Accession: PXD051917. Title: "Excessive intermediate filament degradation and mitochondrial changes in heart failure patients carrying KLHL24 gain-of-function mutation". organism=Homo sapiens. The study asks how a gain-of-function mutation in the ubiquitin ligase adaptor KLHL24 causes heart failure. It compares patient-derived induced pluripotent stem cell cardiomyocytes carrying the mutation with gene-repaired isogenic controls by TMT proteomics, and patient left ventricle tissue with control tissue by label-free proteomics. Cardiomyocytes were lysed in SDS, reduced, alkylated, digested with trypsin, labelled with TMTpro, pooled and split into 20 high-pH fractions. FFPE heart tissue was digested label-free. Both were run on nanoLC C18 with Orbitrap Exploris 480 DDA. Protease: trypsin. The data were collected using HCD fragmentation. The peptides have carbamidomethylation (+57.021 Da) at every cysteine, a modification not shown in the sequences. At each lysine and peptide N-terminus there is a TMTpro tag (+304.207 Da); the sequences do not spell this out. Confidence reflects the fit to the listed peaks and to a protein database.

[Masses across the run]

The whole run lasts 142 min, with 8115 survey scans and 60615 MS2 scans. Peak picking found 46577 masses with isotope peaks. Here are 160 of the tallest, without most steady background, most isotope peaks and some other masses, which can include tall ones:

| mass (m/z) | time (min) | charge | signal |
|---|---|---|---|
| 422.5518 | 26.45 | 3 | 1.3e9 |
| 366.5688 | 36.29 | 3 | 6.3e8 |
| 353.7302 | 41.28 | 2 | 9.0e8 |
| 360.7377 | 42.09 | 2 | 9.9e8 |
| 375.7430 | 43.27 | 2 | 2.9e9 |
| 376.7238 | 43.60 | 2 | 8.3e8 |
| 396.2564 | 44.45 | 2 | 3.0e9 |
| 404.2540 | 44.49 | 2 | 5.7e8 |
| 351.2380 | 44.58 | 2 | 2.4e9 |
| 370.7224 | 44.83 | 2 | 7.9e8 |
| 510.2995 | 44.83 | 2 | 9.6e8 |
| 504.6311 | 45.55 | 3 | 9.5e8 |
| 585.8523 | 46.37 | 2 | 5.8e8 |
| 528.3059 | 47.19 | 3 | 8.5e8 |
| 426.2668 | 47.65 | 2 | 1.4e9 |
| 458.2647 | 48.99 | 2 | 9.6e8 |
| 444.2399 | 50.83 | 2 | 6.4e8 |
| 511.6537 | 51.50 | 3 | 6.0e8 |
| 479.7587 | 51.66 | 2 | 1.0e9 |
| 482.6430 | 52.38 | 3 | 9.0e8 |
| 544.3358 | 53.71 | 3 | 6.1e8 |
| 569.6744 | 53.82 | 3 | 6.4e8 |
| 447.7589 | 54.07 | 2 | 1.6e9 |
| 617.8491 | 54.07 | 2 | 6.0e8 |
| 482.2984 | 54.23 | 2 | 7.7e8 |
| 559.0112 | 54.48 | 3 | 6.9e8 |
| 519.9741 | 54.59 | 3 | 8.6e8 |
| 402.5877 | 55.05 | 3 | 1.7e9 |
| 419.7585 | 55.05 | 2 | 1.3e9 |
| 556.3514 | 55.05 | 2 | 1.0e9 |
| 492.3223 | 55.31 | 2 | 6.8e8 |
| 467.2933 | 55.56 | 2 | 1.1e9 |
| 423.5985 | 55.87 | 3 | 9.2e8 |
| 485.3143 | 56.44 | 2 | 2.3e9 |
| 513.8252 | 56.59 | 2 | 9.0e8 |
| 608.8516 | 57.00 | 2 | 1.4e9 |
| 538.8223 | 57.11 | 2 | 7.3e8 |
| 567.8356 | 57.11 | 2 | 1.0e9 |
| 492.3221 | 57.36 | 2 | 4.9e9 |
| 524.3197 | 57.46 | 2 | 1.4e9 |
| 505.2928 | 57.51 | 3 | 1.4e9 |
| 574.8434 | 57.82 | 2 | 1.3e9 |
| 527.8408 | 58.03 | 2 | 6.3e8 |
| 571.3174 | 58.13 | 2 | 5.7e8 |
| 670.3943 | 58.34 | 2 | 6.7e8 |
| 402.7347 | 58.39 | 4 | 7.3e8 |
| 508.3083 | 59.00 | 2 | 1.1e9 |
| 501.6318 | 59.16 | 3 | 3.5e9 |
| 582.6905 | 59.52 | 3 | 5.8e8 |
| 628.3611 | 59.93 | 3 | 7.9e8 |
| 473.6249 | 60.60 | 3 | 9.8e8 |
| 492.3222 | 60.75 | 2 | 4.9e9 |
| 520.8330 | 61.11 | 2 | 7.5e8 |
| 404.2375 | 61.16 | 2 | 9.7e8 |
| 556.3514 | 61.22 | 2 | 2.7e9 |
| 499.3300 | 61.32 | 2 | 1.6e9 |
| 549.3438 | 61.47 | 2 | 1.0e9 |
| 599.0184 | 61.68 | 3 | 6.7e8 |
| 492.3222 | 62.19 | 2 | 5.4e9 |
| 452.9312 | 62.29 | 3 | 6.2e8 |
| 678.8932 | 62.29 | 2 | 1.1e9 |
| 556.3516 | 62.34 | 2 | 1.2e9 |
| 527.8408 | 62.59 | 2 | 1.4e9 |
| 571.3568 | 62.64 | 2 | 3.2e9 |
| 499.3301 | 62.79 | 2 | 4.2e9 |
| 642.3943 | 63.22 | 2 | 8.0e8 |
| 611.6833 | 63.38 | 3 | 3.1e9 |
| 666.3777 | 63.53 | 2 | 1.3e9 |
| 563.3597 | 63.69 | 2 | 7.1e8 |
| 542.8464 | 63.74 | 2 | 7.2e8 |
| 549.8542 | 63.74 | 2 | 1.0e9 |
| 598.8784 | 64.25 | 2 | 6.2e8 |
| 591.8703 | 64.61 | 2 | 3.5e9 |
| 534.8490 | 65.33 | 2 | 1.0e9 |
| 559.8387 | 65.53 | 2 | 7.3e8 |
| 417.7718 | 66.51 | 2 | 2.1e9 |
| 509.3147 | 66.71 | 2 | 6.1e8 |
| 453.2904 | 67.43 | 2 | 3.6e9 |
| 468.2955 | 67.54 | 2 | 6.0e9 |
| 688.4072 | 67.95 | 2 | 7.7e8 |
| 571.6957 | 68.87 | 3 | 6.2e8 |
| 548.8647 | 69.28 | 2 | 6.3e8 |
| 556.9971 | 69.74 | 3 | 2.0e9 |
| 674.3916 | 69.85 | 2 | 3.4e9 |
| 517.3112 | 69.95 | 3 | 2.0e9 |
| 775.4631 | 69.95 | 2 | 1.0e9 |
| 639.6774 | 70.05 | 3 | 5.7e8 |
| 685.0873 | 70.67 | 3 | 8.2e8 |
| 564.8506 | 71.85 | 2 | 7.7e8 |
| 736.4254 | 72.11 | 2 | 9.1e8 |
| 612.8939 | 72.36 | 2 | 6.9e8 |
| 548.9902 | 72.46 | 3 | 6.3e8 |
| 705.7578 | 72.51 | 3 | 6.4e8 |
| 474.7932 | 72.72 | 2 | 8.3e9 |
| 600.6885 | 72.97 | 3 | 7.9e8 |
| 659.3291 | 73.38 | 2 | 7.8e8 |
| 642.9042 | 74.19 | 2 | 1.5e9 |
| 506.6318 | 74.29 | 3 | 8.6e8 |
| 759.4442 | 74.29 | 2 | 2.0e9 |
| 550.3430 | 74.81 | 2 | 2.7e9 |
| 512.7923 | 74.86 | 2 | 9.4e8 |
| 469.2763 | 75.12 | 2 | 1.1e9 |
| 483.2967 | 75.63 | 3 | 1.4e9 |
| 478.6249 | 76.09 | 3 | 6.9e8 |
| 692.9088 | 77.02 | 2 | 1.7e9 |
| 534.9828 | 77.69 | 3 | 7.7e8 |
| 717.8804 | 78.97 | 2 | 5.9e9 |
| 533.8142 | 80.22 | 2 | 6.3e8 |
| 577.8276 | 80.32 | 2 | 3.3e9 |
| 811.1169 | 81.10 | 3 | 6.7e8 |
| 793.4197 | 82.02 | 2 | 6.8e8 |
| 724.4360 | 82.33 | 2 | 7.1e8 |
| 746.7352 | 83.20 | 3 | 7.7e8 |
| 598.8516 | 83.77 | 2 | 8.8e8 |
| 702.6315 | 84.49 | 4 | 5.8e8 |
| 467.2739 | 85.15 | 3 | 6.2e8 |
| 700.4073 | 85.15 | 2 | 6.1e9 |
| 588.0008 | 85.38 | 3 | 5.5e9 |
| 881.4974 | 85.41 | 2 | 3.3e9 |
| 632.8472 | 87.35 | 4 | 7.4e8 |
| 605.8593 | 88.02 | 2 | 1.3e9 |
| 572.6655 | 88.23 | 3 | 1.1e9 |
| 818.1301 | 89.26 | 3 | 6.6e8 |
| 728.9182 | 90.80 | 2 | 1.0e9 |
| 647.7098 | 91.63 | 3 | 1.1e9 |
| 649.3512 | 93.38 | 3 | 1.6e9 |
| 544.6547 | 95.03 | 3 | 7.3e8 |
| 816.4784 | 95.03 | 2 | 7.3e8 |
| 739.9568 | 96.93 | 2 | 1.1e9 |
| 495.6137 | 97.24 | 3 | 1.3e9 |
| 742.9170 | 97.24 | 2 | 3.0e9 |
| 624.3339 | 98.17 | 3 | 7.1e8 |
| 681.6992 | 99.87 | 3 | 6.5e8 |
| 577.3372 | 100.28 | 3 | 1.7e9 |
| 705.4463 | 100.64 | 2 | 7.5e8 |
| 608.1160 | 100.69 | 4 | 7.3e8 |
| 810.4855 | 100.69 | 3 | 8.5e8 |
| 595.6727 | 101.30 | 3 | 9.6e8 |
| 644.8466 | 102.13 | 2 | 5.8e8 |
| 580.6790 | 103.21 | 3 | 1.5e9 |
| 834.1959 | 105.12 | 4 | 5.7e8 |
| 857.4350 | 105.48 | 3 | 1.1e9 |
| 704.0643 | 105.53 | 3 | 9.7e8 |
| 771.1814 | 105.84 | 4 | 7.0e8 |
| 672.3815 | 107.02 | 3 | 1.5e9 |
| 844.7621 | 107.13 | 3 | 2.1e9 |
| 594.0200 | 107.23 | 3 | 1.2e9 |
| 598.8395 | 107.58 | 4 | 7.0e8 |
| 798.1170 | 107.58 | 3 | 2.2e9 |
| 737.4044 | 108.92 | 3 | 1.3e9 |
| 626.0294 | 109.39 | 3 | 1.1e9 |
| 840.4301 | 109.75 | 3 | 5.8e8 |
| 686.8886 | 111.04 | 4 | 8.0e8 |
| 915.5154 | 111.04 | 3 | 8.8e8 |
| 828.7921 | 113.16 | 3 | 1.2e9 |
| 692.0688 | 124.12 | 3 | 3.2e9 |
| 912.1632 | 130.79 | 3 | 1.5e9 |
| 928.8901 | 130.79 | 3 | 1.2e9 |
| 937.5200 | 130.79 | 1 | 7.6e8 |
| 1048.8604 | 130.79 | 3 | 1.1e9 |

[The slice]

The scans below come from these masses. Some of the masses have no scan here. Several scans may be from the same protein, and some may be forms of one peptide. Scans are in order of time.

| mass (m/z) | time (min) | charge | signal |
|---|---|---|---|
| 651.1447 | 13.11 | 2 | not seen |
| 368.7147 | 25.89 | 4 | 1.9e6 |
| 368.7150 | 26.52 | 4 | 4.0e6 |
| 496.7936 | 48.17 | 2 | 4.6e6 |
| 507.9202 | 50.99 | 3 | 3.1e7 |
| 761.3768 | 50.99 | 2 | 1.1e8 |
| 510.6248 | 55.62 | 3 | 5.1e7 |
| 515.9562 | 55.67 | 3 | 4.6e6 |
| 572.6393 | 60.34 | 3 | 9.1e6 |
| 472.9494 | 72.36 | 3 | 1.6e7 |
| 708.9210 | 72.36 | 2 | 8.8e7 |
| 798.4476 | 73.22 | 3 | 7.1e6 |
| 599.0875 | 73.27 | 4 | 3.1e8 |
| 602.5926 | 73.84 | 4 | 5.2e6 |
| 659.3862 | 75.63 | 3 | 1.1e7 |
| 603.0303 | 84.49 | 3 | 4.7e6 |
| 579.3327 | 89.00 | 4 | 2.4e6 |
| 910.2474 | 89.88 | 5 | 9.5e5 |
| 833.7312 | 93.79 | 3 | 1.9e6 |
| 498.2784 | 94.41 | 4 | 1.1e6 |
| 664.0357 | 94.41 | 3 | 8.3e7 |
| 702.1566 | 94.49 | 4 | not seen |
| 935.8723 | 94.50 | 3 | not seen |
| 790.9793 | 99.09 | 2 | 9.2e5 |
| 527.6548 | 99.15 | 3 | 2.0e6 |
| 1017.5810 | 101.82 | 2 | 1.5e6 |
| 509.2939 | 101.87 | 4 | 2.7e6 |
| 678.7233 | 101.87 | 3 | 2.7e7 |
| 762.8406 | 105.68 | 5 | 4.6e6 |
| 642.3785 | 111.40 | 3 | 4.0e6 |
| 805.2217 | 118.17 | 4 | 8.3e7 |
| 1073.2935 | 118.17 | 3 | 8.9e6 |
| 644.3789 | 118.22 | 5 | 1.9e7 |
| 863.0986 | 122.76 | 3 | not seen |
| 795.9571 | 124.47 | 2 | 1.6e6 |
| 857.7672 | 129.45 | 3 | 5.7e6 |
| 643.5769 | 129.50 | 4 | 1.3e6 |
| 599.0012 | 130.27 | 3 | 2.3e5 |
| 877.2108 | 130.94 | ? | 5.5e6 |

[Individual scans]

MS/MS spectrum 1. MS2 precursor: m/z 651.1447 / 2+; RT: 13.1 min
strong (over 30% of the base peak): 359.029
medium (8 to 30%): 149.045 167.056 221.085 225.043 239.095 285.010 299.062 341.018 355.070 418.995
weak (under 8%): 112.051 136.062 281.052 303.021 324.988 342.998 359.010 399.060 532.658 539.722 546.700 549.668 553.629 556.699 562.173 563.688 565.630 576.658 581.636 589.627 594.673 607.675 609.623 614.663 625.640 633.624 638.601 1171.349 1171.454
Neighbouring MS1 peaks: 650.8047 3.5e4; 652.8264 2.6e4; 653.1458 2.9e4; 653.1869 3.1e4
Fragment assignments: -
Top hit: no peptide assigned

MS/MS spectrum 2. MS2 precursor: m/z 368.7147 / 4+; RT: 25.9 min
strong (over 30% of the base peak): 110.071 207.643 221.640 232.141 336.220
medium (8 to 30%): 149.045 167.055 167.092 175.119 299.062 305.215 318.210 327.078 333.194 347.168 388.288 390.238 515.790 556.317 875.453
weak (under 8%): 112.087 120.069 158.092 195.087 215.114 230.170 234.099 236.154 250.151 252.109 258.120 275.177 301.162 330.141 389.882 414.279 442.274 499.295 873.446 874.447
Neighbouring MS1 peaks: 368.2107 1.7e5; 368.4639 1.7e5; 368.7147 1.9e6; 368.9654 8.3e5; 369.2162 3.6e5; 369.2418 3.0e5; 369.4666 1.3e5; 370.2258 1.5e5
Fragment assignments: y1 +R = 175.12 | y2 +G = 232.14 | y3 +N(deam) = 347.17 | y4++ +K = 390.24 | y7++ +GGH = 515.79 | b1 +H = 442.27 | b1++ = 221.64 | b2 +G = 499.30 | b2++ = 250.15 | b3 +G = 556.32 | y1-NH3 = 158.09 | y2-NH3 = 215.11 | y3-NH3 = 330.14 | a1 = 414.28 | internal-GH-CO = 167.09 | internal-GH = 195.09 | internal-GGH = 252.11 | H immonium = 110.07 | R-NH3 immonium = 112.09 | whole tag = 305.22
Top hit: HGGHKN(deam)GR (prob. 0.99)
Source protein: Aspartyl/asparaginyl beta-hydroxylase (ASPH, Q12797)

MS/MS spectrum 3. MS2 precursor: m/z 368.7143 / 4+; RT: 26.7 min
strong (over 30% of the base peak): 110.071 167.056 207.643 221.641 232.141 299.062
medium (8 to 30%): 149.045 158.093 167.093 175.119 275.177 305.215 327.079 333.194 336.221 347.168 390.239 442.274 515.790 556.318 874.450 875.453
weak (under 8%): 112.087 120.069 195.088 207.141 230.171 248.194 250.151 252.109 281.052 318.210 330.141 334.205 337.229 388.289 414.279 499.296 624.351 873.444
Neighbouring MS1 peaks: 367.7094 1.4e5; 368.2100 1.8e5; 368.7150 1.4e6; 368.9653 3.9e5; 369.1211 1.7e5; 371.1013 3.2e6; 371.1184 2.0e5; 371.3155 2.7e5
Same precursor as scan 2. Recurring here: that scan's b2, b2++, b3, y1, y2, y3, y4++ and y7++.
Fragment assignments: y1 +R = 175.12 | y2 +G = 232.14 | y3 +N(deam) = 347.17 | y4++ +K = 390.24 | y7++ +GGH = 515.79 | b1 +H = 442.27 | b1++ = 221.64 | b2 +G = 499.30 | b2++ = 250.15 | b3 +G = 556.32 | y1-NH3 = 158.09 | y3-NH3 = 330.14 | a1 = 414.28 | internal-GH-CO = 167.09 | internal-GH = 195.09 | internal-GGH = 252.11 | H immonium = 110.07 | R-NH3 immonium = 112.09 | whole tag = 305.22
Top hit: HGGHKN(deam)GR (prob. 0.99)
Source protein: Aspartyl/asparaginyl beta-hydroxylase (ASPH, Q12797)

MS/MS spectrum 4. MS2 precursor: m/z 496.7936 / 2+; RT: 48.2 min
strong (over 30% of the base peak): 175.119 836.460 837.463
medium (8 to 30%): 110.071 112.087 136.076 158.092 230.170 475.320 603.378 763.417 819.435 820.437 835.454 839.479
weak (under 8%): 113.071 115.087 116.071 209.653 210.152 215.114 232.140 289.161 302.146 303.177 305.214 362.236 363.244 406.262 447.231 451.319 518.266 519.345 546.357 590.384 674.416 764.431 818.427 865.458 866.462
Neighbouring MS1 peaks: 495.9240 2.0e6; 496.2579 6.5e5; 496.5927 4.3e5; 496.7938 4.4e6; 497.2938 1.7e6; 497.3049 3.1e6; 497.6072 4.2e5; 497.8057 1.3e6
Fragment assignments: y1 +R = 175.12 | y2 +G = 232.14 | y5 +GAS = 447.23 | y6 +A = 518.27 | b1 +G = 362.24 | b2 +L = 475.32 | b3 +A = 546.36 | b4 +G = 603.38 | b5 +A = 674.42 | y1-NH3 = 158.09 | y2-NH3 = 215.11 | y3-NH3 = 302.15 | R-NH3 immonium = 112.09 | whole tag = 305.21
Top hit: GLAGASGR (prob. 0.99)
Source protein: Pleckstrin homology-like domain family B member 1 (PHLDB1, Q86UU1)

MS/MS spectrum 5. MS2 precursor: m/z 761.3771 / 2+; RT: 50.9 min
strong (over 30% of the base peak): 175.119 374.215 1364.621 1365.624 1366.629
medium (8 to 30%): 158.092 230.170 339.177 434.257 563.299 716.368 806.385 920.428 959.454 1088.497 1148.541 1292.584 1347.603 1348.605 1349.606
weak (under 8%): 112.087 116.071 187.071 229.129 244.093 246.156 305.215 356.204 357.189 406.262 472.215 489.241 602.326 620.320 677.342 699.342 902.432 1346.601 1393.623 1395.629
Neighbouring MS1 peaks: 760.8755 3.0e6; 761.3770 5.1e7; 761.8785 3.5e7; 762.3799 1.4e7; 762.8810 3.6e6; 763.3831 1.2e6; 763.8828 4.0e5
Fragment assignments: y1 +R = 175.12 | y2 +A = 246.16 | y3 +Q = 374.22 | y4 +D = 489.24 | y5 +L = 602.33 | y6 +N = 716.37 | y8 +GE = 902.43 | y9 +G = 959.45 | y10 +E = 1088.50 | b1 +E = 434.26 | b2 +E = 563.30 | b3 +G = 620.32 | b4 +G = 677.34 | b5 +E = 806.39 | b6 +N = 920.43 | b8 +LD = 1148.54 | y1-NH3 = 158.09 | y2-NH3 = 229.13 | y3-H2O = 356.20 | y3-NH3 = 357.19 | y4-NH3 = 472.22 | y6-NH3 = 699.34 | a1 = 406.26 | internal-EG = 187.07 | internal-EN = 244.09 | R-NH3 immonium = 112.09 | whole tag = 305.22
Top hit: EEGGENLDQAR (prob. 0.99)
Source protein: Annexin A6 (ANXA6, P08133)

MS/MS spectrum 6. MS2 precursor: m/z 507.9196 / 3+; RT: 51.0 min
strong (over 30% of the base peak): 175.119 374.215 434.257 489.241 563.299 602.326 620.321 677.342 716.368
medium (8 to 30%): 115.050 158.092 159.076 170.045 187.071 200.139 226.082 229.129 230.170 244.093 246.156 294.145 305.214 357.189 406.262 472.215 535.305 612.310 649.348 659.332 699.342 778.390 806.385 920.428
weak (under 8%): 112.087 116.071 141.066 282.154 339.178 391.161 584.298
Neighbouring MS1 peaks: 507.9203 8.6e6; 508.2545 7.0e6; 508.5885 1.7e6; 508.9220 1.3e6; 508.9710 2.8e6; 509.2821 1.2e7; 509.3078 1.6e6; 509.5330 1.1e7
The same neutral mass as scan 5, at another charge and at about the same time. Recurring here: scan 5's b5, b6, y1, y2, y3, y4, y5 and y6.
Fragment assignments: y1 +R = 175.12 | y2 +A = 246.16 | y3 +Q = 374.22 | y4 +D = 489.24 | y5 +L = 602.33 | y6 +N = 716.37 | b1 +E = 434.26 | b2 +E = 563.30 | b3 +G = 620.32 | b4 +G = 677.34 | b5 +E = 806.39 | b6 +N = 920.43 | y1-NH3 = 158.09 | y2-NH3 = 229.13 | y3-NH3 = 357.19 | y4-NH3 = 472.22 | y6-NH3 = 699.34 | b4-H2O = 659.33 | a1 = 406.26 | a2 = 535.31 | a4 = 649.35 | a5 = 778.39 | internal-GG = 115.05 | internal-EG-CO = 159.08 | internal-EG = 187.07 | internal-EN-H2O = 226.08 | internal-EN = 244.09 | R-NH3 immonium = 112.09 | whole tag = 305.21
Top hit: EEGGENLDQAR (prob. 0.99)
Source protein: Annexin A6 (ANXA6, P08133)

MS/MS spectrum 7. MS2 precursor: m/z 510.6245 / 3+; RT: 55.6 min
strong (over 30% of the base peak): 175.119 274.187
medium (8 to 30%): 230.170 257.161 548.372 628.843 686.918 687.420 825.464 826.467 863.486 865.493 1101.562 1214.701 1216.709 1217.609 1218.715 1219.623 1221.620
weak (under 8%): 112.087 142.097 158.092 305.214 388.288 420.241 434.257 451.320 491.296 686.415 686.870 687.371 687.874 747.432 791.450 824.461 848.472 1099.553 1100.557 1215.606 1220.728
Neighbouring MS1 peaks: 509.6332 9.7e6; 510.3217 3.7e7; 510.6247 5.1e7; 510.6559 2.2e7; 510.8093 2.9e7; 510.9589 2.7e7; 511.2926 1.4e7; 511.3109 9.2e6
Fragment assignments: y1 +R = 175.12 | y2 +V = 274.19 | b6++ = 628.84 | y1-NH3 = 158.09 | y2-NH3 = 257.16 | R-NH3 immonium = 112.09 | whole tag = 305.21
Top hit: KEMSGDVR (prob. 0.90)
Source protein: Annexin A6 (ANXA6, P08133)

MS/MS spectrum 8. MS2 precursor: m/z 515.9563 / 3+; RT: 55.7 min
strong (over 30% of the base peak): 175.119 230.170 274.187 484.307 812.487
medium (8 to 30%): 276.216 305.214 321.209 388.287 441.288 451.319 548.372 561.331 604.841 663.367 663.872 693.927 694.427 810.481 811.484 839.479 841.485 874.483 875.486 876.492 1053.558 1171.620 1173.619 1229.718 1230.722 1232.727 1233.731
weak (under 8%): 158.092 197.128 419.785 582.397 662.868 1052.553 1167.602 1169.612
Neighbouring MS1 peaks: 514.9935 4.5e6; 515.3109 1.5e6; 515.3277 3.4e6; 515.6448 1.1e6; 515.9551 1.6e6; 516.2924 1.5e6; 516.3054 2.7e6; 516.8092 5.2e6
Fragment assignments: y1 +R = 175.12 | y2 +V = 274.19 | y1-NH3 = 158.09 | whole tag = 305.21
Top hit: KEM(ox)SGDVR (prob. 0.90)
Source protein: Annexin A6 (ANXA6, P08133)

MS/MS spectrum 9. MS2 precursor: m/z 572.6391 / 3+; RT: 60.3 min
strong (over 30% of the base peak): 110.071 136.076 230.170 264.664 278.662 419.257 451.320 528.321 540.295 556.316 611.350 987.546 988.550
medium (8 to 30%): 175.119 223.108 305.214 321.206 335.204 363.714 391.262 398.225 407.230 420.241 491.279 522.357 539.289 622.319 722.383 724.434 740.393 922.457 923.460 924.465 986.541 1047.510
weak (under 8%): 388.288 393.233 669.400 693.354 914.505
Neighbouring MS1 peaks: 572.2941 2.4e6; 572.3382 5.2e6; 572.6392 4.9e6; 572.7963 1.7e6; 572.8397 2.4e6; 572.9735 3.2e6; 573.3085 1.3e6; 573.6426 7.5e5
Fragment assignments: y1 +K = 451.32 | y2 +C = 611.35 | y3 +E = 740.39 | y6 +GSY = 1047.51 | b1 +N = 419.26 | b2 +H = 556.32 | b2++ = 278.66 | b3 +L = 669.40 | b3++ = 335.20 | b4++ +G = 363.71 | b5++ +S = 407.23 | y3-H2O = 722.38 | b2-NH3 = 539.29 | b5-H2O++ = 398.23 | a1 = 391.26 | a2 = 528.32 | H immonium = 110.07 | Y immonium = 136.08 | whole tag = 305.21
Top hit: NHLGSYECK (prob. 0.99)
Source protein: Splicing factor 3A subunit 2 (SF3A2, Q15428)

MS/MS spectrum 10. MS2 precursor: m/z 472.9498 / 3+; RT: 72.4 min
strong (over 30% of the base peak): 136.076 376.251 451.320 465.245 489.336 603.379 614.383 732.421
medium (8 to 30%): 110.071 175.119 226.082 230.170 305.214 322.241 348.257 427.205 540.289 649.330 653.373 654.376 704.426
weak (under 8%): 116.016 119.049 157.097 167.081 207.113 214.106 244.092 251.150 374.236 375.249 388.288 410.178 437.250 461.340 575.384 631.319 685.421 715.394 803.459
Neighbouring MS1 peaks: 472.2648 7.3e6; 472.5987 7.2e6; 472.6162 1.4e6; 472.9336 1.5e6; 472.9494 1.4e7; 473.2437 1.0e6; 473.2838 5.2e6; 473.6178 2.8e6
Fragment assignments: y1 +K = 451.32 | y2 +Y = 614.38 | y3 +A = 685.42 | b1 +A = 376.25 | b2 +I = 489.34 | b3 +N = 603.38 | b4 +E = 732.42 | b5 +A = 803.46 | b4-NH3 = 715.39 | a1 = 348.26 | a2 = 461.34 | a3 = 575.38 | a4 = 704.43 | internal-NE-H2O = 226.08 | internal-NE = 244.09 | Y immonium = 136.08 | whole tag = 305.21
Top hit: AINEAYK (prob. 0.99)
Source protein: Annexin A6 (ANXA6, P08133)
Looks chimeric with: CPSIILHDR, charge 3, m/z 472.26; its peaks: y1 = 175.12 | y3 = 427.21 | y4 = 540.29 | b3 = 649.33 | y5 = 653.37

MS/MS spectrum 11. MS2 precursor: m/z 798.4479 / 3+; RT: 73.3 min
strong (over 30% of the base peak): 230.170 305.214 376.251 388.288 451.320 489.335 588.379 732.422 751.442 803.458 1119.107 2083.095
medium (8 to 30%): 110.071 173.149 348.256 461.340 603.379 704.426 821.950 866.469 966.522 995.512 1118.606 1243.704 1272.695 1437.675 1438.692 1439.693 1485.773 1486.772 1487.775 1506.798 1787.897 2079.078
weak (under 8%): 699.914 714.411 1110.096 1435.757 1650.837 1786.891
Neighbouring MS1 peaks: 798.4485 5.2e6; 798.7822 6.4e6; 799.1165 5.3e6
Relative to scan 10, this peptide measures about 976.49 Da heavier. The peaks in common include scan 10's b1, b2, b3, b4, b5 and y1.
Fragment assignments: y1 +K = 451.32 | y2 +H = 588.38 | y3 +Y = 751.44 | y4 +D = 866.47 | y5 +E = 995.51 | y6++ +K = 714.41 | b1 +A = 376.25 | b2 +I = 489.34 | b3 +N = 603.38 | b4 +E = 732.42 | b5 +A = 803.46 | b6 +Y = 966.52 | b7++ +K = 699.91 | b9++ +ED = 821.95 | a1 = 348.26 | a2 = 461.34 | a4 = 704.43 | H immonium = 110.07 | whole tag = 305.21
Top hit: AINEAYKEDYHK (prob. 0.99)
Source protein: Annexin A6 (ANXA6, P08133)

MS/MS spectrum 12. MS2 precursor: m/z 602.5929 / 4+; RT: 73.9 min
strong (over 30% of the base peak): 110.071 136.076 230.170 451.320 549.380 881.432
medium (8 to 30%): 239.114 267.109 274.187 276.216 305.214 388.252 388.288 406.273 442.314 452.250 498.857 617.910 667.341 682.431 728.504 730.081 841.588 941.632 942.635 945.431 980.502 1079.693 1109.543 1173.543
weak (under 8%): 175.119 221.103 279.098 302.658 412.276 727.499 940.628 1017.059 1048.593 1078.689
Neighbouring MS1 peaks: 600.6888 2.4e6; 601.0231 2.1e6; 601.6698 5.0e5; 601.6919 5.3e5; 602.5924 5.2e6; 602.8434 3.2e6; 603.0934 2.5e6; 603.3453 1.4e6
Fragment assignments: y1 +K = 451.32 | y2++ +K = 442.31 | y3++ +I = 498.86 | y4++ +T = 549.38 | y5++ +H = 617.91 | y5+++ = 412.28 | y6++ +E = 682.43 | b1 +M(ox) = 452.25 | b3 +TN = 667.34 | b5 +YD = 945.43 | b7 +VE = 1173.54 | b5-CH4SO = 881.43 | b6-CH4SO = 980.50 | b7-CH4SO = 1109.54 | internal-HT-H2O = 221.10 | internal-HT = 239.11 | internal-EH = 267.11 | internal-YD = 279.10 | H immonium = 110.07 | Y immonium = 136.08 | whole tag = 305.21
Top hit: M(ox)TNYDVEHTIKK (prob. 0.99)
Source protein: Annexin A6 (ANXA6, P08133)

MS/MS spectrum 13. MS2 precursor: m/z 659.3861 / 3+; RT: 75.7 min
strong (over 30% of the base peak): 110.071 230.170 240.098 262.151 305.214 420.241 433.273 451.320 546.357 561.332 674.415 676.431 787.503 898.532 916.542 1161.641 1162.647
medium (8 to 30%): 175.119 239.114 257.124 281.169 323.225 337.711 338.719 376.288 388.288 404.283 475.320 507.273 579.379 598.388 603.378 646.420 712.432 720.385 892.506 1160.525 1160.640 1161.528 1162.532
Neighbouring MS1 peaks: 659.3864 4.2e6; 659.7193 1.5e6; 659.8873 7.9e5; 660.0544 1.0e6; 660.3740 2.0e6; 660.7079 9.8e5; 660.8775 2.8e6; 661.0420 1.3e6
Fragment assignments: y1 +K = 451.32 | y2 +Q = 579.38 | y3 +P = 676.43 | y3++ = 338.72 | b1 +Q = 433.27 | b2 +Q = 561.33 | b3 +L = 674.42 | b4 +L = 787.50 | b5 +E = 916.54 | b5-H2O = 898.53 | a3 = 646.42 | internal-QQ = 257.12 | whole tag = 305.21
Top hit: QQLLEQQQPQK (prob. 0.99)
Source protein: SR-related and CTD-associated factor 8 (SCAF8, Q9UPN6)

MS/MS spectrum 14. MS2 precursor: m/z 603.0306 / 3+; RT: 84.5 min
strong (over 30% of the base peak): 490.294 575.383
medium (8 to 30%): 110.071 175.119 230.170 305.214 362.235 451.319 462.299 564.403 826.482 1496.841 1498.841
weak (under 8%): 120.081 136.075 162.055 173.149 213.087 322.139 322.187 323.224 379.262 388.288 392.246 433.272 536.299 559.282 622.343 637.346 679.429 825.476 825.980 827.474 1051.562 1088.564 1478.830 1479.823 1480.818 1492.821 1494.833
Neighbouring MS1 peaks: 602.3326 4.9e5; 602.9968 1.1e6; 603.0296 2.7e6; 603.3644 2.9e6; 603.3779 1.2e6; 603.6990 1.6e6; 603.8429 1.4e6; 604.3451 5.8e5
Fragment assignments: y1 +K = 451.32 | y2 +L = 564.40 | y3 +D = 679.43 | b5++ = 622.34 | F immonium = 120.08 | whole tag = 305.21
Top hit: KEDFDLK (prob. 0.80)
Source protein: Pleckstrin homology-like domain family B member 1 (PHLDB1, Q86UU1), if the peptide is right

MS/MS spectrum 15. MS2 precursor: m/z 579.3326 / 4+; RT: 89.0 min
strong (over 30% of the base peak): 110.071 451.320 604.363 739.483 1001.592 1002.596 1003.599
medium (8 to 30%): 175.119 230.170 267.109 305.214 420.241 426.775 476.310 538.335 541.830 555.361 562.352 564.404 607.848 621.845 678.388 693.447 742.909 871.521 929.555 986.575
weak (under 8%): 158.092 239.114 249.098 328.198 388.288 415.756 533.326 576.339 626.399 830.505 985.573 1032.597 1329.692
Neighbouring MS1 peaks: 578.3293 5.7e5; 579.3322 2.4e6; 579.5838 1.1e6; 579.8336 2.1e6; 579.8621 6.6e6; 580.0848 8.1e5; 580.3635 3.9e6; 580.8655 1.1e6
Fragment assignments: y1 +K = 451.32 | y2 +I = 564.40 | y3 +E = 693.45 | y4 +H = 830.51 | y4++ = 415.76 | b1 +D = 420.24 | b2++ +K = 426.78 | b3++ +V = 476.31 | b4++ +M = 541.83 | b5++ +C = 621.85 | b6++ +I = 678.39 | b7++ +E = 742.91 | H immonium = 110.07 | whole tag = 305.21
Top hit: DKVMCIEHEIK (prob. 0.99)
Source protein: Signal transducer and activator of transcription 1-alpha/beta (STAT1, P42224)
Looks chimeric with: DLAPIGIR, charge 2, m/z 579.86; its peaks: y1 = 175.12 | b2 = 533.33 | y5 = 555.36 | b3 = 604.36 | y6 = 626.40 | y7 = 739.48 | b6 = 871.52

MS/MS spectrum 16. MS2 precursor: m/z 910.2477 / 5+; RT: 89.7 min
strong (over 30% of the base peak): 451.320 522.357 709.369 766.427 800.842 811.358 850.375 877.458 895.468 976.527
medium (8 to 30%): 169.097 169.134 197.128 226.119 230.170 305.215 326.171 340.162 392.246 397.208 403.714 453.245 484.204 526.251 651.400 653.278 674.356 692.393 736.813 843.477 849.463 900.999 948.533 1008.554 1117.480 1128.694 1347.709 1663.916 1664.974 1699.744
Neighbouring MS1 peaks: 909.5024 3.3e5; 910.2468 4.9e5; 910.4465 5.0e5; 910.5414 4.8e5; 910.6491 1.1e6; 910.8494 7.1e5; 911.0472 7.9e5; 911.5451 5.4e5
Fragment assignments: y1 +K = 451.32 | y2 +A = 522.36 | y3 +E = 651.40 | y4 +D = 766.43 | y5 +E = 895.47 | y6 +I = 1008.55 | y9 +PQN = 1347.71 | y9++ = 674.36 | b1 +S = 392.25 | b4 +TSE = 709.37 | b6 +PA = 877.46 | b7 +V = 976.53 | a6 = 849.46 | a7 = 948.53 | internal-PA = 169.10 | internal-VP-CO = 169.13 | internal-VP = 197.13 | internal-PQ = 226.12 | internal-PVE = 326.17 | internal-PQN = 340.16 | internal-EPAV = 397.21 | internal-PQNI = 453.25 | internal-PEEQ = 484.20 | internal-PVEAE = 526.25 | internal-PPEEAE = 653.28 | whole tag = 305.22
Top hit: STSEPAVPPEEAEPHTEPEEQVPVEAEPQNIEDEAK (prob. 0.90)
Source protein: Aspartyl/asparaginyl beta-hydroxylase (ASPH, Q12797)

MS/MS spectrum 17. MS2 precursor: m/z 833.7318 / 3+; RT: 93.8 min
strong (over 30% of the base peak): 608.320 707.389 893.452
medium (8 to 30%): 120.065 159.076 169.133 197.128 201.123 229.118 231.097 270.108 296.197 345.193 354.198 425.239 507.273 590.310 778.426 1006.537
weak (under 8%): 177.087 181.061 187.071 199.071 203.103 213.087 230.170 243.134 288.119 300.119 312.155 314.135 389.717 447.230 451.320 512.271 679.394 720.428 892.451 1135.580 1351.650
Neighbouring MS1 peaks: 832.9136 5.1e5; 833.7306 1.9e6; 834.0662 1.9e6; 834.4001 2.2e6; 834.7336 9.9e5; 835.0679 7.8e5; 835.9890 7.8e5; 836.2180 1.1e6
Fragment assignments: y1 +T = 120.07 | y2 +G = 177.09 | b2 +SD = 507.27 | b3 +T = 608.32 | b4 +V = 707.39 | b5 +A = 778.43 | b6 +D = 893.45 | b7 +I = 1006.54 | b8 +E = 1135.58 | b10 +SE = 1351.65 | y2-H2O = 159.08 | y3-H2O = 288.12 | b3-H2O = 590.31 | a4 = 679.39 | internal-PV-CO = 169.13 | internal-AD = 187.07 | internal-PV = 197.13 | internal-TV = 201.12 | internal-TE-CO = 203.10 | internal-TE-H2O = 213.09 | internal-DI = 229.12 | internal-TE = 231.10 | internal-IE = 243.13 | internal-PVV = 296.20 | internal-SEP = 314.14 | internal-EPVV = 425.24 | internal-PVVES = 512.27
Top hit: SDTVADIESEPVVESTETEGT (prob. 0.99)
Source protein: SR-related and CTD-associated factor 8 (SCAF8, Q9UPN6)

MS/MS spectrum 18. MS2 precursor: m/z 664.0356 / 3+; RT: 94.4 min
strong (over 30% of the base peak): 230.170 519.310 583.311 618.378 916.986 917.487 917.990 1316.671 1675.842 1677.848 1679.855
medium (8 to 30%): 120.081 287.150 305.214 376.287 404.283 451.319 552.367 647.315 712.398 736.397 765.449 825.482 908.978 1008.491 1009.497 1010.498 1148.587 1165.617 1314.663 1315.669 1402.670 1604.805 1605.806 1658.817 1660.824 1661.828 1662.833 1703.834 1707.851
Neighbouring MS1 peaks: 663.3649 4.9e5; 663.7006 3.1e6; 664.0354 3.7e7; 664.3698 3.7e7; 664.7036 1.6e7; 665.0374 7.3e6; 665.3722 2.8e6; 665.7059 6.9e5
Fragment assignments: y1 +K = 451.32 | y2 +T = 552.37 | y3 +C = 712.40 | y4 +L = 825.48 | y9++ = 736.40 | b1 +V = 404.28 | b2 +D = 519.31 | b3 +V = 618.38 | b4 +F = 765.45 | b7 +RED = 1165.62 | b7++ = 583.31 | b7-NH3 = 1148.59 | a1 = 376.29 | F immonium = 120.08 | whole tag = 305.21
Top hit: VDVFREDLCTK (prob. 0.99)
Source protein: Proteasome activator complex subunit 1 (PSME1, Q06323)

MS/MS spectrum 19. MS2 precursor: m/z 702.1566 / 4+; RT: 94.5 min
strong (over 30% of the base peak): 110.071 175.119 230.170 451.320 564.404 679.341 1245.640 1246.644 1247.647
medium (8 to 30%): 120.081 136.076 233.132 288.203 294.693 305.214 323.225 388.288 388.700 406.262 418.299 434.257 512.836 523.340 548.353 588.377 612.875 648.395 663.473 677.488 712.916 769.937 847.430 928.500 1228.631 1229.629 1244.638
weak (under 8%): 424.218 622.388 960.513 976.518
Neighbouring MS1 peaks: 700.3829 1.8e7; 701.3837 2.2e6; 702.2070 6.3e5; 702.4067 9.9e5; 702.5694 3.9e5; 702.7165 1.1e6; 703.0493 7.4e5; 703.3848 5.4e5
Fragment assignments: y1 +K = 451.32 | y2 +L = 564.40 | y3 +V = 663.47 | b4++ = 512.84 | b5++ +A = 548.35 | b6++ +E = 612.88 | b7++ +A = 648.40 | b8++ +E = 712.92 | b9++ +N = 769.94 | b12++ +TSE = 928.50 | whole tag = 305.21
Top hit: SSLKAEAENTSEVSTVLK (prob. 0.99)
Source protein: Serine/threonine-protein kinase N1 (PKN1, Q16512)
Looks chimeric with: EMNPALGIDCLHK, charge 3, m/z 702.72; its peaks: y2 = 588.38 | b3 = 679.34 | b5 = 847.43 | b6 = 960.51 | y5 = 976.52 | b9 = 1245.64

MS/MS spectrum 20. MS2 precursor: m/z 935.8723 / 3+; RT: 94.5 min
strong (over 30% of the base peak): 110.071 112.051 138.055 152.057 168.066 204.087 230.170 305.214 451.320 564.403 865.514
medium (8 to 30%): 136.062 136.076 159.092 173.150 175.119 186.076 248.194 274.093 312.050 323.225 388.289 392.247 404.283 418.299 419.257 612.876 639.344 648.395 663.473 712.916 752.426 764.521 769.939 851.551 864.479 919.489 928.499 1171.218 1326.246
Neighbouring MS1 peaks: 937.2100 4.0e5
Same neutral mass as scan 19, in a different charge state and at about the same time. Recurring here: that scan's b6++, b7++, b8++, b9++, b12++, y1, y2 and y3.
Fragment assignments: y1 +K = 451.32 | y2 +L = 564.40 | y3 +V = 663.47 | y4 +T = 764.52 | y5 +S = 851.55 | b1 +S = 392.25 | b6++ = 612.88 | b7++ +A = 648.40 | b8++ +E = 712.92 | b9++ +N = 769.94 | b12++ +TSE = 928.50 | b12-H2O++ = 919.49 | whole tag = 305.21
Top hit: SSLKAEAENTSEVSTVLK (prob. 0.99)
Source protein: Serine/threonine-protein kinase N1 (PKN1, Q16512)

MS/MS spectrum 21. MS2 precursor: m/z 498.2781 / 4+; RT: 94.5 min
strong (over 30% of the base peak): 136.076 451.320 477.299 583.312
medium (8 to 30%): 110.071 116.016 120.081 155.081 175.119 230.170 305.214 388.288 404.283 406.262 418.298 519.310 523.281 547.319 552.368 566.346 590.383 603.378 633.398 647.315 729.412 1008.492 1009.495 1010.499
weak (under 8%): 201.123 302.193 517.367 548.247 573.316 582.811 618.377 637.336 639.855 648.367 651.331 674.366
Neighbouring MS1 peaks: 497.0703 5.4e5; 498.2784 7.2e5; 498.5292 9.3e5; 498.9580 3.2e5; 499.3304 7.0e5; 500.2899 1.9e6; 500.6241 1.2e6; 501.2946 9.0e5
Same neutral mass as scan 18, at another charge and at about the same time. Shared peaks include that scan's b1, b2, b3, b7++, y1 and y2.
Fragment assignments: y1 +K = 451.32 | y2 +T = 552.37 | b1 +V = 404.28 | b2 +D = 519.31 | b3 +V = 618.38 | b7++ = 583.31 | b8++ +L = 639.86 | a3 = 590.38 | internal-FRED = 548.25 | F immonium = 120.08 | whole tag = 305.21
Top hit: VDVFREDLCTK (prob. 0.99)
Source protein: Proteasome activator complex subunit 1 (PSME1, Q06323)

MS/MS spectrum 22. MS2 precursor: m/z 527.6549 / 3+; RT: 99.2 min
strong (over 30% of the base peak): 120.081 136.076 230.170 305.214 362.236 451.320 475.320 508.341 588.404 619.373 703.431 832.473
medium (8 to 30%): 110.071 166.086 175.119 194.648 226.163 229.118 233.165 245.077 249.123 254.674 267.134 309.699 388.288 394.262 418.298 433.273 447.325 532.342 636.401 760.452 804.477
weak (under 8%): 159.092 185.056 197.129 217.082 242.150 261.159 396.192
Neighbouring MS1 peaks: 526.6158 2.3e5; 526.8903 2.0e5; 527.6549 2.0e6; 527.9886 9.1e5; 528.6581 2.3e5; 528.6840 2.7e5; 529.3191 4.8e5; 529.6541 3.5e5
Fragment assignments: y1 +K = 451.32 | y1++ = 226.16 | y2 +G = 508.34 | y2++ = 254.67 | y3 +Q = 636.40 | b1 +G = 362.24 | b2 +I = 475.32 | b3 +I = 588.40 | b4 +D = 703.43 | b5 +E = 832.47 | y3-NH3 = 619.37 | a2 = 447.33 | a5 = 804.48 | internal-DE-CO = 217.08 | internal-ID = 229.12 | internal-LQ = 242.15 | internal-DE = 245.08 | whole tag = 305.21
Top hit: GIIDELQGK (prob. 0.99)
Source protein: Folliculin (FLCN, Q8NFG4)

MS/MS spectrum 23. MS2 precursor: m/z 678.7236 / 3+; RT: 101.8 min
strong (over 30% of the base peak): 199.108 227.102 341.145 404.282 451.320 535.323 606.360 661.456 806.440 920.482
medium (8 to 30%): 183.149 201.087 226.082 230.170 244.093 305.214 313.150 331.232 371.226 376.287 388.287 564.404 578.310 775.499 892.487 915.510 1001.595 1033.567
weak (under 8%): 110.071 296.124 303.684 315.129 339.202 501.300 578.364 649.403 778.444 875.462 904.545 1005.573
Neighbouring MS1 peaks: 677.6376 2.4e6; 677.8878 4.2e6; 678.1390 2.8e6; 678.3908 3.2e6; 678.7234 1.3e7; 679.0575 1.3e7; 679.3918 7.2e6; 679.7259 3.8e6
Fragment assignments: y1 +K = 451.32 | y2 +L = 564.40 | y3 +P = 661.46 | y3++ = 331.23 | y4 +N = 775.50 | y5 +E = 904.55 | y6 +P = 1001.60 | y6++ = 501.30 | b1 +V = 404.28 | b2 +M = 535.32 | b3 +A = 606.36 | b5 +AE = 806.44 | b6 +N = 920.48 | b7 +I = 1033.57 | a1 = 376.29 | a3 = 578.36 | a5 = 778.44 | a6 = 892.49 | a7 = 1005.57 | internal-PE-CO = 199.11 | internal-AE = 201.09 | internal-EN-H2O = 226.08 | internal-PE = 227.10 | internal-EN = 244.09 | internal-AEN = 315.13 | internal-PEN = 341.15 | whole tag = 305.21
Top hit: VMAAENIPENPLK (prob. 0.99)
Source protein: Signal transducer and activator of transcription 1-alpha/beta (STAT1, P42224)

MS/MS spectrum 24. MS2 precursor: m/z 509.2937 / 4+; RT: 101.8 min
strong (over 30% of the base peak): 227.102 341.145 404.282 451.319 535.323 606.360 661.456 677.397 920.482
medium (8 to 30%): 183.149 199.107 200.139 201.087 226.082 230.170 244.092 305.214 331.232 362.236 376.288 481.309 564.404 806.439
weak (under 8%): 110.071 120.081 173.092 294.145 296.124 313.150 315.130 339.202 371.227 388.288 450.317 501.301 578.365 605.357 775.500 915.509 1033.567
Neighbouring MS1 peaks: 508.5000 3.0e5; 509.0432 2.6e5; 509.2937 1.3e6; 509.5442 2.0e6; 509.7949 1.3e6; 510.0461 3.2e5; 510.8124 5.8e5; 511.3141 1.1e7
The same neutral mass as scan 23, in a different charge state and at about the same time. Shared peaks include that scan's b6, b7, y1, y2, y3, y3++, y4 and y6++.
Fragment assignments: y1 +K = 451.32 | y2 +L = 564.40 | y3 +P = 661.46 | y3++ = 331.23 | y4 +N = 775.50 | y6++ +PE = 501.30 | b1 +V = 404.28 | b2 +M = 535.32 | b3 +A = 606.36 | b4 +A = 677.40 | b5 +E = 806.44 | b6 +N = 920.48 | b7 +I = 1033.57 | a1 = 376.29 | a3 = 578.37 | internal-AE-CO = 173.09 | internal-PE-CO = 199.11 | internal-AE = 201.09 | internal-EN-H2O = 226.08 | internal-PE = 227.10 | internal-EN = 244.09 | internal-AEN = 315.13 | internal-PEN = 341.15 | whole tag = 305.21
Top hit: VMAAENIPENPLK (prob. 0.99)
Source protein: Signal transducer and activator of transcription 1-alpha/beta (STAT1, P42224)

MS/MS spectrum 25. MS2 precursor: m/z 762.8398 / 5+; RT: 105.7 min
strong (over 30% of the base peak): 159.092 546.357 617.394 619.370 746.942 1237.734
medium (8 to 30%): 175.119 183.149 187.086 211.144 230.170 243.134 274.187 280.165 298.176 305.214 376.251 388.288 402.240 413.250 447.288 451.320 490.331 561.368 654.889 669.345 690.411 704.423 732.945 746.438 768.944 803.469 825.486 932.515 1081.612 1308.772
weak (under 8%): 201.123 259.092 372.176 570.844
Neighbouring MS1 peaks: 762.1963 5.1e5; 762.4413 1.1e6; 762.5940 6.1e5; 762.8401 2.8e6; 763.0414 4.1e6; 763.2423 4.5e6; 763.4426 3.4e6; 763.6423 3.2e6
Fragment assignments: y1 +R = 175.12 | y2 +V = 274.19 | y7++ = 570.84 | y8 +P = 1237.73 | y8++ = 619.37 | y8+++ = 413.25 | y9 +A = 1308.77 | y9++ = 654.89 | y10++ +V = 704.42 | y11++ +E = 768.94 | y12++ +I = 825.49 | b1 +A = 376.25 | b2 +A = 447.29 | b3 +V = 546.36 | b4 +A = 617.39 | b5 +W = 803.47 | b6 +E = 932.52 | b9++ +AGK = 746.94 | internal-PL-CO = 183.15 | internal-LS = 201.12 | internal-PL = 211.14 | internal-IE = 243.13 | internal-EE = 259.09 | internal-PLS-H2O = 280.17 | internal-PLS = 298.18 | internal-IEE = 372.18 | internal-GK = 490.33 | internal-AGK = 561.37 | internal-PLSIEE = 669.35 | internal-EAGK = 690.41 | W immonium = 159.09 | whole tag = 305.21
Top hit: AAVAWEAGKPLSIEEIEVAPPKAHEVR (prob. 0.99)
Source protein: Alcohol dehydrogenase class-3 (ADH5, P11766)

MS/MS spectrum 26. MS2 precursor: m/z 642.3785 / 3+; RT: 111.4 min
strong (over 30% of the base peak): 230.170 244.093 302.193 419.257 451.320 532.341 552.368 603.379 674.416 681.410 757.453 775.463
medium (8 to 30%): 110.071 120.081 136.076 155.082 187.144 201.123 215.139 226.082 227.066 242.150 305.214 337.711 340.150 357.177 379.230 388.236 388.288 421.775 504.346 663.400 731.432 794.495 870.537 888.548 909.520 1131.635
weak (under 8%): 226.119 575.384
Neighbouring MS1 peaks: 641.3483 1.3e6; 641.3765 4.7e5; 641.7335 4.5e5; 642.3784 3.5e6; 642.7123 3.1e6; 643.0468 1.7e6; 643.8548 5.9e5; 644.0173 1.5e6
Fragment assignments: y1 +K = 451.32 | y2 +T = 552.37 | y3 +E = 681.41 | y4 +I = 794.50 | y5 +D = 909.52 | b1 +N = 419.26 | b2 +L = 532.34 | b3 +A = 603.38 | b4 +A = 674.42 | b5 +T = 775.46 | b6 +L = 888.55 | b8 +QD = 1131.64 | y3-H2O = 663.40 | b5-H2O = 757.45 | b6-H2O = 870.54 | a2 = 504.35 | a3 = 575.38 | internal-TL-CO = 187.14 | internal-TL = 215.14 | internal-LQ = 242.15 | internal-QD = 244.09 | internal-LQD = 357.18 | whole tag = 305.21
Top hit: NLAATLQDIETK (prob. 0.99)
Source protein: Pleckstrin homology-like domain family B member 1 (PHLDB1, Q86UU1)

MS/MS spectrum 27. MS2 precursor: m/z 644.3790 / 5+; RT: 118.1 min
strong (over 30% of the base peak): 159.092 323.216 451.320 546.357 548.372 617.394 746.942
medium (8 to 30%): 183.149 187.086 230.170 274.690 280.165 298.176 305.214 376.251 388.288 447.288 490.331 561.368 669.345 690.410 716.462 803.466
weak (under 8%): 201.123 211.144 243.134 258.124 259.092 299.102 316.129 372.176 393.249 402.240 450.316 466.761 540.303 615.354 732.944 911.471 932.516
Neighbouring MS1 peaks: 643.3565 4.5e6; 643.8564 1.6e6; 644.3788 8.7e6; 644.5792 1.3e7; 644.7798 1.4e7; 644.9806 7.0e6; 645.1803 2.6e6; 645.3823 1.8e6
Against scan 25, this peptide measures about 592.30 Da lighter. Shared peaks include scan 25's b1, b2, b3, b4, b5, b6 and b9++. Shifted by that mass, divided by the ion's charge: that scan's y7++ to 274.69 (y2++ here), y8++ to 323.22 (y3++ here), y9 to 716.46 (y4 here).
Fragment assignments: y1 +K = 451.32 | y2 +P = 548.37 | y2++ = 274.69 | y3++ +P = 323.22 | y4 +A = 716.46 | b1 +A = 376.25 | b2 +A = 447.29 | b3 +V = 546.36 | b4 +A = 617.39 | b5 +W = 803.47 | b6 +E = 932.52 | b9++ +AGK = 746.94 | internal-PL-CO = 183.15 | internal-LS = 201.12 | internal-PL = 211.14 | internal-IE = 243.13 | internal-AW = 258.12 | internal-EE = 259.09 | internal-PLS-H2O = 280.17 | internal-PLS = 298.18 | internal-WE = 316.13 | internal-IEE = 372.18 | internal-GK = 490.33 | internal-PLSIE = 540.30 | internal-AGK = 561.37 | internal-PLSIEE = 669.35 | internal-EAGK = 690.41 | W immonium = 159.09 | whole tag = 305.21
Top hit: AAVAWEAGKPLSIEEIEVAPPK (prob. 0.99)
Source protein: Alcohol dehydrogenase class-3 (ADH5, P11766)

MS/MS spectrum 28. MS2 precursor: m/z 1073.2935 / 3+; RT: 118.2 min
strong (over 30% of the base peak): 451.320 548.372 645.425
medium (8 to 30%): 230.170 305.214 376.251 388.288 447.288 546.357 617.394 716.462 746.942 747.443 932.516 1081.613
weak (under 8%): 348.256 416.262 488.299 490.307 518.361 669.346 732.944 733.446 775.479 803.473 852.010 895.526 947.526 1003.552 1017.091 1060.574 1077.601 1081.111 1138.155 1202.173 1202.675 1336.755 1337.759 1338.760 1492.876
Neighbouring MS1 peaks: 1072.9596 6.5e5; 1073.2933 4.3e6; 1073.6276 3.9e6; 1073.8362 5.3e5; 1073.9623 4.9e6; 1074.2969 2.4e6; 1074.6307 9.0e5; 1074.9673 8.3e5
The same neutral mass as scan 27, in a different charge state and at about the same time. Recurring here: scan 27's b3, b4, b5, b6, b9++, y1, y2 and y4.
Fragment assignments: y1 +K = 451.32 | y2 +P = 548.37 | y3 +P = 645.43 | y4 +A = 716.46 | y19++ = 1336.76 | b1 +A = 376.25 | b2 +A = 447.29 | b3 +V = 546.36 | b4 +A = 617.39 | b5 +W = 803.47 | b6 +E = 932.52 | b7 +A = 1003.55 | b8 +G = 1060.57 | b9 +K = 1492.88 | b9++ = 746.94 | b11++ +PL = 852.01 | b12++ +S = 895.53 | b15++ +IEE = 1081.11 | b17++ +IE = 1202.17 | a1 = 348.26 | a3 = 518.36 | a5 = 775.48 | internal-PLSIEE = 669.35 | whole tag = 305.21 | b9++ isotope = 747.44 | b15++ isotope = 1081.61 | b17++ isotope = 1202.68
Top hit: AAVAWEAGKPLSIEEIEVAPPK (prob. 0.99)
Source protein: Alcohol dehydrogenase class-3 (ADH5, P11766)

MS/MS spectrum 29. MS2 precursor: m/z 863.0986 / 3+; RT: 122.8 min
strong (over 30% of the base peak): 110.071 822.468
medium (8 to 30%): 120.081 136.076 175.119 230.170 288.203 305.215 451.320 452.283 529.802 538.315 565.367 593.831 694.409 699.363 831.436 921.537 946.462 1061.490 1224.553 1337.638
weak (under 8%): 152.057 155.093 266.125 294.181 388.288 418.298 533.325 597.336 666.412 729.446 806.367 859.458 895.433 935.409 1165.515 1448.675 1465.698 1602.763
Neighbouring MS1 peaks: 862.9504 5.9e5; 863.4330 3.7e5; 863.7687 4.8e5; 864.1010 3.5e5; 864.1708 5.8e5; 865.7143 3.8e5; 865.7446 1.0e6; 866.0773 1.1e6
Fragment assignments: y1 +R = 175.12 | y2 +I = 288.20 | y7 = 895.43 | b1 +F = 452.28 | b2 +L = 565.37 | b3 +E = 694.41 | b4 +Q = 822.47 | b5 +V = 921.54 | b6++ +H = 529.80 | b7++ +Q = 593.83 | y5-CH4SO = 597.34 | y7-CH4SO = 831.44 | y8-CH4SO = 946.46 | y9-CH4SO = 1061.49 | y10-CH4SO = 1224.55 | y11-CH4SO = 1337.64 | y12-CH4SO = 1465.70 | y13-CH4SO = 1602.76 | a3 = 666.41 | internal-HQ = 266.13 | H immonium = 110.07 | F immonium = 120.08 | Y immonium = 136.08 | whole tag = 305.22
Top hit: FLEQVHQLYDDSFPM(ox)EIR (prob. 0.99)
Source protein: Signal transducer and activator of transcription 1-alpha/beta (STAT1, P42224)

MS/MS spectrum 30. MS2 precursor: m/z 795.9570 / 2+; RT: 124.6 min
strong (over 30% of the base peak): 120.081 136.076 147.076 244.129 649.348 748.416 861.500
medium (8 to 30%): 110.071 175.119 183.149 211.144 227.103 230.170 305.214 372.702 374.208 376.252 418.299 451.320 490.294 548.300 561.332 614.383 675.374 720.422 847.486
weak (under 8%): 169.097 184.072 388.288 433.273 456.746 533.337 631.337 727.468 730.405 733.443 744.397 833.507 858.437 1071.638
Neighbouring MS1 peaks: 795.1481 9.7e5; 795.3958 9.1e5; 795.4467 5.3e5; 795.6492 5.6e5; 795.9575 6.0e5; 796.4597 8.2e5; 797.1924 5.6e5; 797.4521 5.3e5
Fragment assignments: y1 +Q = 147.08 | y2 +P = 244.13 | b1 +A = 376.25 | b2 +G = 433.27 | b3 +D = 548.30 | b4 +T = 649.35 | b5 +V = 748.42 | b6 +I = 861.50 | b8 +PL = 1071.64 | y2-NH3 = 227.10 | b4-H2O = 631.34 | a5 = 720.42 | a6 = 833.51 | internal-IP-CO = 183.15 | internal-IP = 211.14 | internal-PLY = 374.21 | Y immonium = 136.08 | whole tag = 305.21
Top hit: AGDTVIPLYIPQ (prob. 0.99)
Source protein: Alcohol dehydrogenase class-3 (ADH5, P11766)

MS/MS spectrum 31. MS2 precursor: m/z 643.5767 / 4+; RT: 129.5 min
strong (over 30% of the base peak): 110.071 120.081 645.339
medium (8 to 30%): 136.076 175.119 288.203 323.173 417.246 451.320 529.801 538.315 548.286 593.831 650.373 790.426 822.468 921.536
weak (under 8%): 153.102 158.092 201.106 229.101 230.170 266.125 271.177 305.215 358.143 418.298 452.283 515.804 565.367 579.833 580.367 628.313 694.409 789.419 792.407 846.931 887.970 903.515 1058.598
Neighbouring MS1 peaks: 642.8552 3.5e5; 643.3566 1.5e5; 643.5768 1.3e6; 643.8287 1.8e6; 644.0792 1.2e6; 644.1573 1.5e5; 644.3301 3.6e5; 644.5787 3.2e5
Against scan 29, this peptide measures about 16.00 Da lighter. Recurring here: that scan's b2, b3, b4, b5, b6++, b7++, y1 and y2.
Fragment assignments: y1 +R = 175.12 | y2 +I = 288.20 | y3 +E = 417.25 | y4 +M = 548.29 | y5 +P = 645.34 | y5++ = 323.17 | y6 +F = 792.41 | b1 +F = 452.28 | b2 +L = 565.37 | b3 +E = 694.41 | b4 +Q = 822.47 | b5 +V = 921.54 | b6 +H = 1058.60 | b6++ = 529.80 | b7++ +Q = 593.83 | b8++ +L = 650.37 | b10++ +YD = 789.42 | b11++ +D = 846.93 | y1-NH3 = 158.09 | y2-NH3 = 271.18 | y5-NH3 = 628.31 | internal-PM-CO = 201.11 | internal-PM = 229.10 | internal-HQ = 266.13 | internal-PME = 358.14 | H immonium = 110.07 | F immonium = 120.08 | Y immonium = 136.08 | whole tag = 305.22
Top hit: FLEQVHQLYDDSFPMEIR (prob. 0.99)
Source protein: Signal transducer and activator of transcription 1-alpha/beta (STAT1, P42224)

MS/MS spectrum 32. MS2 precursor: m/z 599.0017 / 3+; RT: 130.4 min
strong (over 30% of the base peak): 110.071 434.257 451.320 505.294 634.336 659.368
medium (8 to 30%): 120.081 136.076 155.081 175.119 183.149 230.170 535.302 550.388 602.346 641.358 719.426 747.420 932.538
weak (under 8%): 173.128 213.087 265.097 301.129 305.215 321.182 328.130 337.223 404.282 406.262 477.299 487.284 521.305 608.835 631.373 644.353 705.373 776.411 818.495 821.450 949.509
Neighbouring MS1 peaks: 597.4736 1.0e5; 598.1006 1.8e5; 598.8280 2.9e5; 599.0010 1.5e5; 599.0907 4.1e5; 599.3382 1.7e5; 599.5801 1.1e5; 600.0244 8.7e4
Fragment assignments: y1 +R = 175.12 | y7 = 821.45 | y8 +Q = 949.51 | b3 +DVD = 634.34 | b4 +L = 747.42 | a4 = 719.43 | F immonium = 120.08 | whole tag = 305.22
Top hit: DVDLVQSAFEVLR (prob. 0.80)
Source protein: Folliculin (FLCN, Q8NFG4), if the peptide is right

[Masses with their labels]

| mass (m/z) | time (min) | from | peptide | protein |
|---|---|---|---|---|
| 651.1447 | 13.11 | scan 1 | not assigned | - |
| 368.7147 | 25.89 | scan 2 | HGGHKN(deam)GR | ASPH |
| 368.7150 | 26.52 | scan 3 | HGGHKN(deam)GR | ASPH |
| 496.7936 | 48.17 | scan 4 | GLAGASGR | PHLDB1 |
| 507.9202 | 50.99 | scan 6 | EEGGENLDQAR | ANXA6 |
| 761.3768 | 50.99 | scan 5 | EEGGENLDQAR | ANXA6 |
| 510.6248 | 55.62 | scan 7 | KEMSGDVR | ANXA6 |
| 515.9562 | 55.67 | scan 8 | KEM(ox)SGDVR | ANXA6 |
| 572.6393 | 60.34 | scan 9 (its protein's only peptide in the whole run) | NHLGSYECK | SF3A2 (rests on one peptide) |
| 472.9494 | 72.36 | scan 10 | AINEAYK | ANXA6 |
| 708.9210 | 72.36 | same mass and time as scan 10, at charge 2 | AINEAYK | ANXA6 |
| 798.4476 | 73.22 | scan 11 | AINEAYKEDYHK | ANXA6 |
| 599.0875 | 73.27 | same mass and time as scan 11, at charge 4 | AINEAYKEDYHK | ANXA6 |
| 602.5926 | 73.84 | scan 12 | M(ox)TNYDVEHTIKK | ANXA6 |
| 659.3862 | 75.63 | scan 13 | QQLLEQQQPQK | SCAF8 |
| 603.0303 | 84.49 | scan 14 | KEDFDLK (uncertain) | PHLDB1, if the peptide is right |
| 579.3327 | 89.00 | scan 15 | DKVMCIEHEIK | STAT1 |
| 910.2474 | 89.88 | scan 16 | STSEPAVPPEEAEPHTEPEEQVPVEAEPQNIEDEAK | ASPH |
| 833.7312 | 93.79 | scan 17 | SDTVADIESEPVVESTETEGT | SCAF8 |
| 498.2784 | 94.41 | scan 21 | VDVFREDLCTK | PSME1 |
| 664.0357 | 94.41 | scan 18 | VDVFREDLCTK | PSME1 |
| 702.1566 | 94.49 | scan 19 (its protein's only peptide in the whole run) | SSLKAEAENTSEVSTVLK | PKN1 (rests on one peptide) |
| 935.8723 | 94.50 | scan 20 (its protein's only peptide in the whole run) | SSLKAEAENTSEVSTVLK | PKN1 (rests on one peptide) |
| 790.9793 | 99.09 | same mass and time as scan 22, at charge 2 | GIIDELQGK | FLCN |
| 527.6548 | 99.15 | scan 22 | GIIDELQGK | FLCN |
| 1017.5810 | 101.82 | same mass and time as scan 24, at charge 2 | VMAAENIPENPLK | STAT1 |
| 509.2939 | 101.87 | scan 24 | VMAAENIPENPLK | STAT1 |
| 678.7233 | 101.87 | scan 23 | VMAAENIPENPLK | STAT1 |
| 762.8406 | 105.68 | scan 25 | AAVAWEAGKPLSIEEIEVAPPKAHEVR | ADH5 |
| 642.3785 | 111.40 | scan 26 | NLAATLQDIETK | PHLDB1 |
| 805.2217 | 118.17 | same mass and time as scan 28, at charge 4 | AAVAWEAGKPLSIEEIEVAPPK | ADH5 |
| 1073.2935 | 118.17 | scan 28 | AAVAWEAGKPLSIEEIEVAPPK | ADH5 |
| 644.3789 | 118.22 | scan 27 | AAVAWEAGKPLSIEEIEVAPPK | ADH5 |
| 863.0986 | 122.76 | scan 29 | FLEQVHQLYDDSFPM(ox)EIR | STAT1 |
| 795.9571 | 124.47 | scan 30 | AGDTVIPLYIPQ | ADH5 |
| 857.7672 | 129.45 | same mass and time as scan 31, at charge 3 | FLEQVHQLYDDSFPMEIR | STAT1 |
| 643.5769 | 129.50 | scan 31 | FLEQVHQLYDDSFPMEIR | STAT1 |
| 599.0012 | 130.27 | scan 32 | DVDLVQSAFEVLR (uncertain) | FLCN, if the peptide is right |
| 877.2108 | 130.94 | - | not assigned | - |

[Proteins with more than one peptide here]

- Scans 2, 3 and 16: 2 peptides of Aspartyl/asparaginyl beta-hydroxylase (ASPH, Q12797). These scans cover residues 38-45 and 113-148 of its 758 residues.
- Scans 4 and 26: 2 peptides of Pleckstrin homology-like domain family B member 1 (PHLDB1, Q86UU1). These scans cover residues 656-663 and 1021-1032 of its 1377 residues. Scan 14 may belong here too.
- Scans 5, 6, 7, 8, 10, 11 and 12: 5 peptides of Annexin A6 (ANXA6, P08133). These scans cover residues 472-483, 510-520 and 569-587 of its 673 residues.
- Scans 13 and 17: 2 peptides of SR-related and CTD-associated factor 8 (SCAF8, Q9UPN6). These scans cover residues 317-327 and 1251-1271 of its 1271 residues.
- Scans 15, 23, 24, 29 and 31: 3 peptides of Signal transducer and activator of transcription 1-alpha/beta (STAT1, P42224). These scans cover residues 14-31, 151-161 and 653-665 of its 750 residues.
- Scans 25, 27, 28 and 30: 3 peptides of Alcohol dehydrogenase class-3 (ADH5, P11766). These scans cover residues 10-36 and 85-96 of its 374 residues.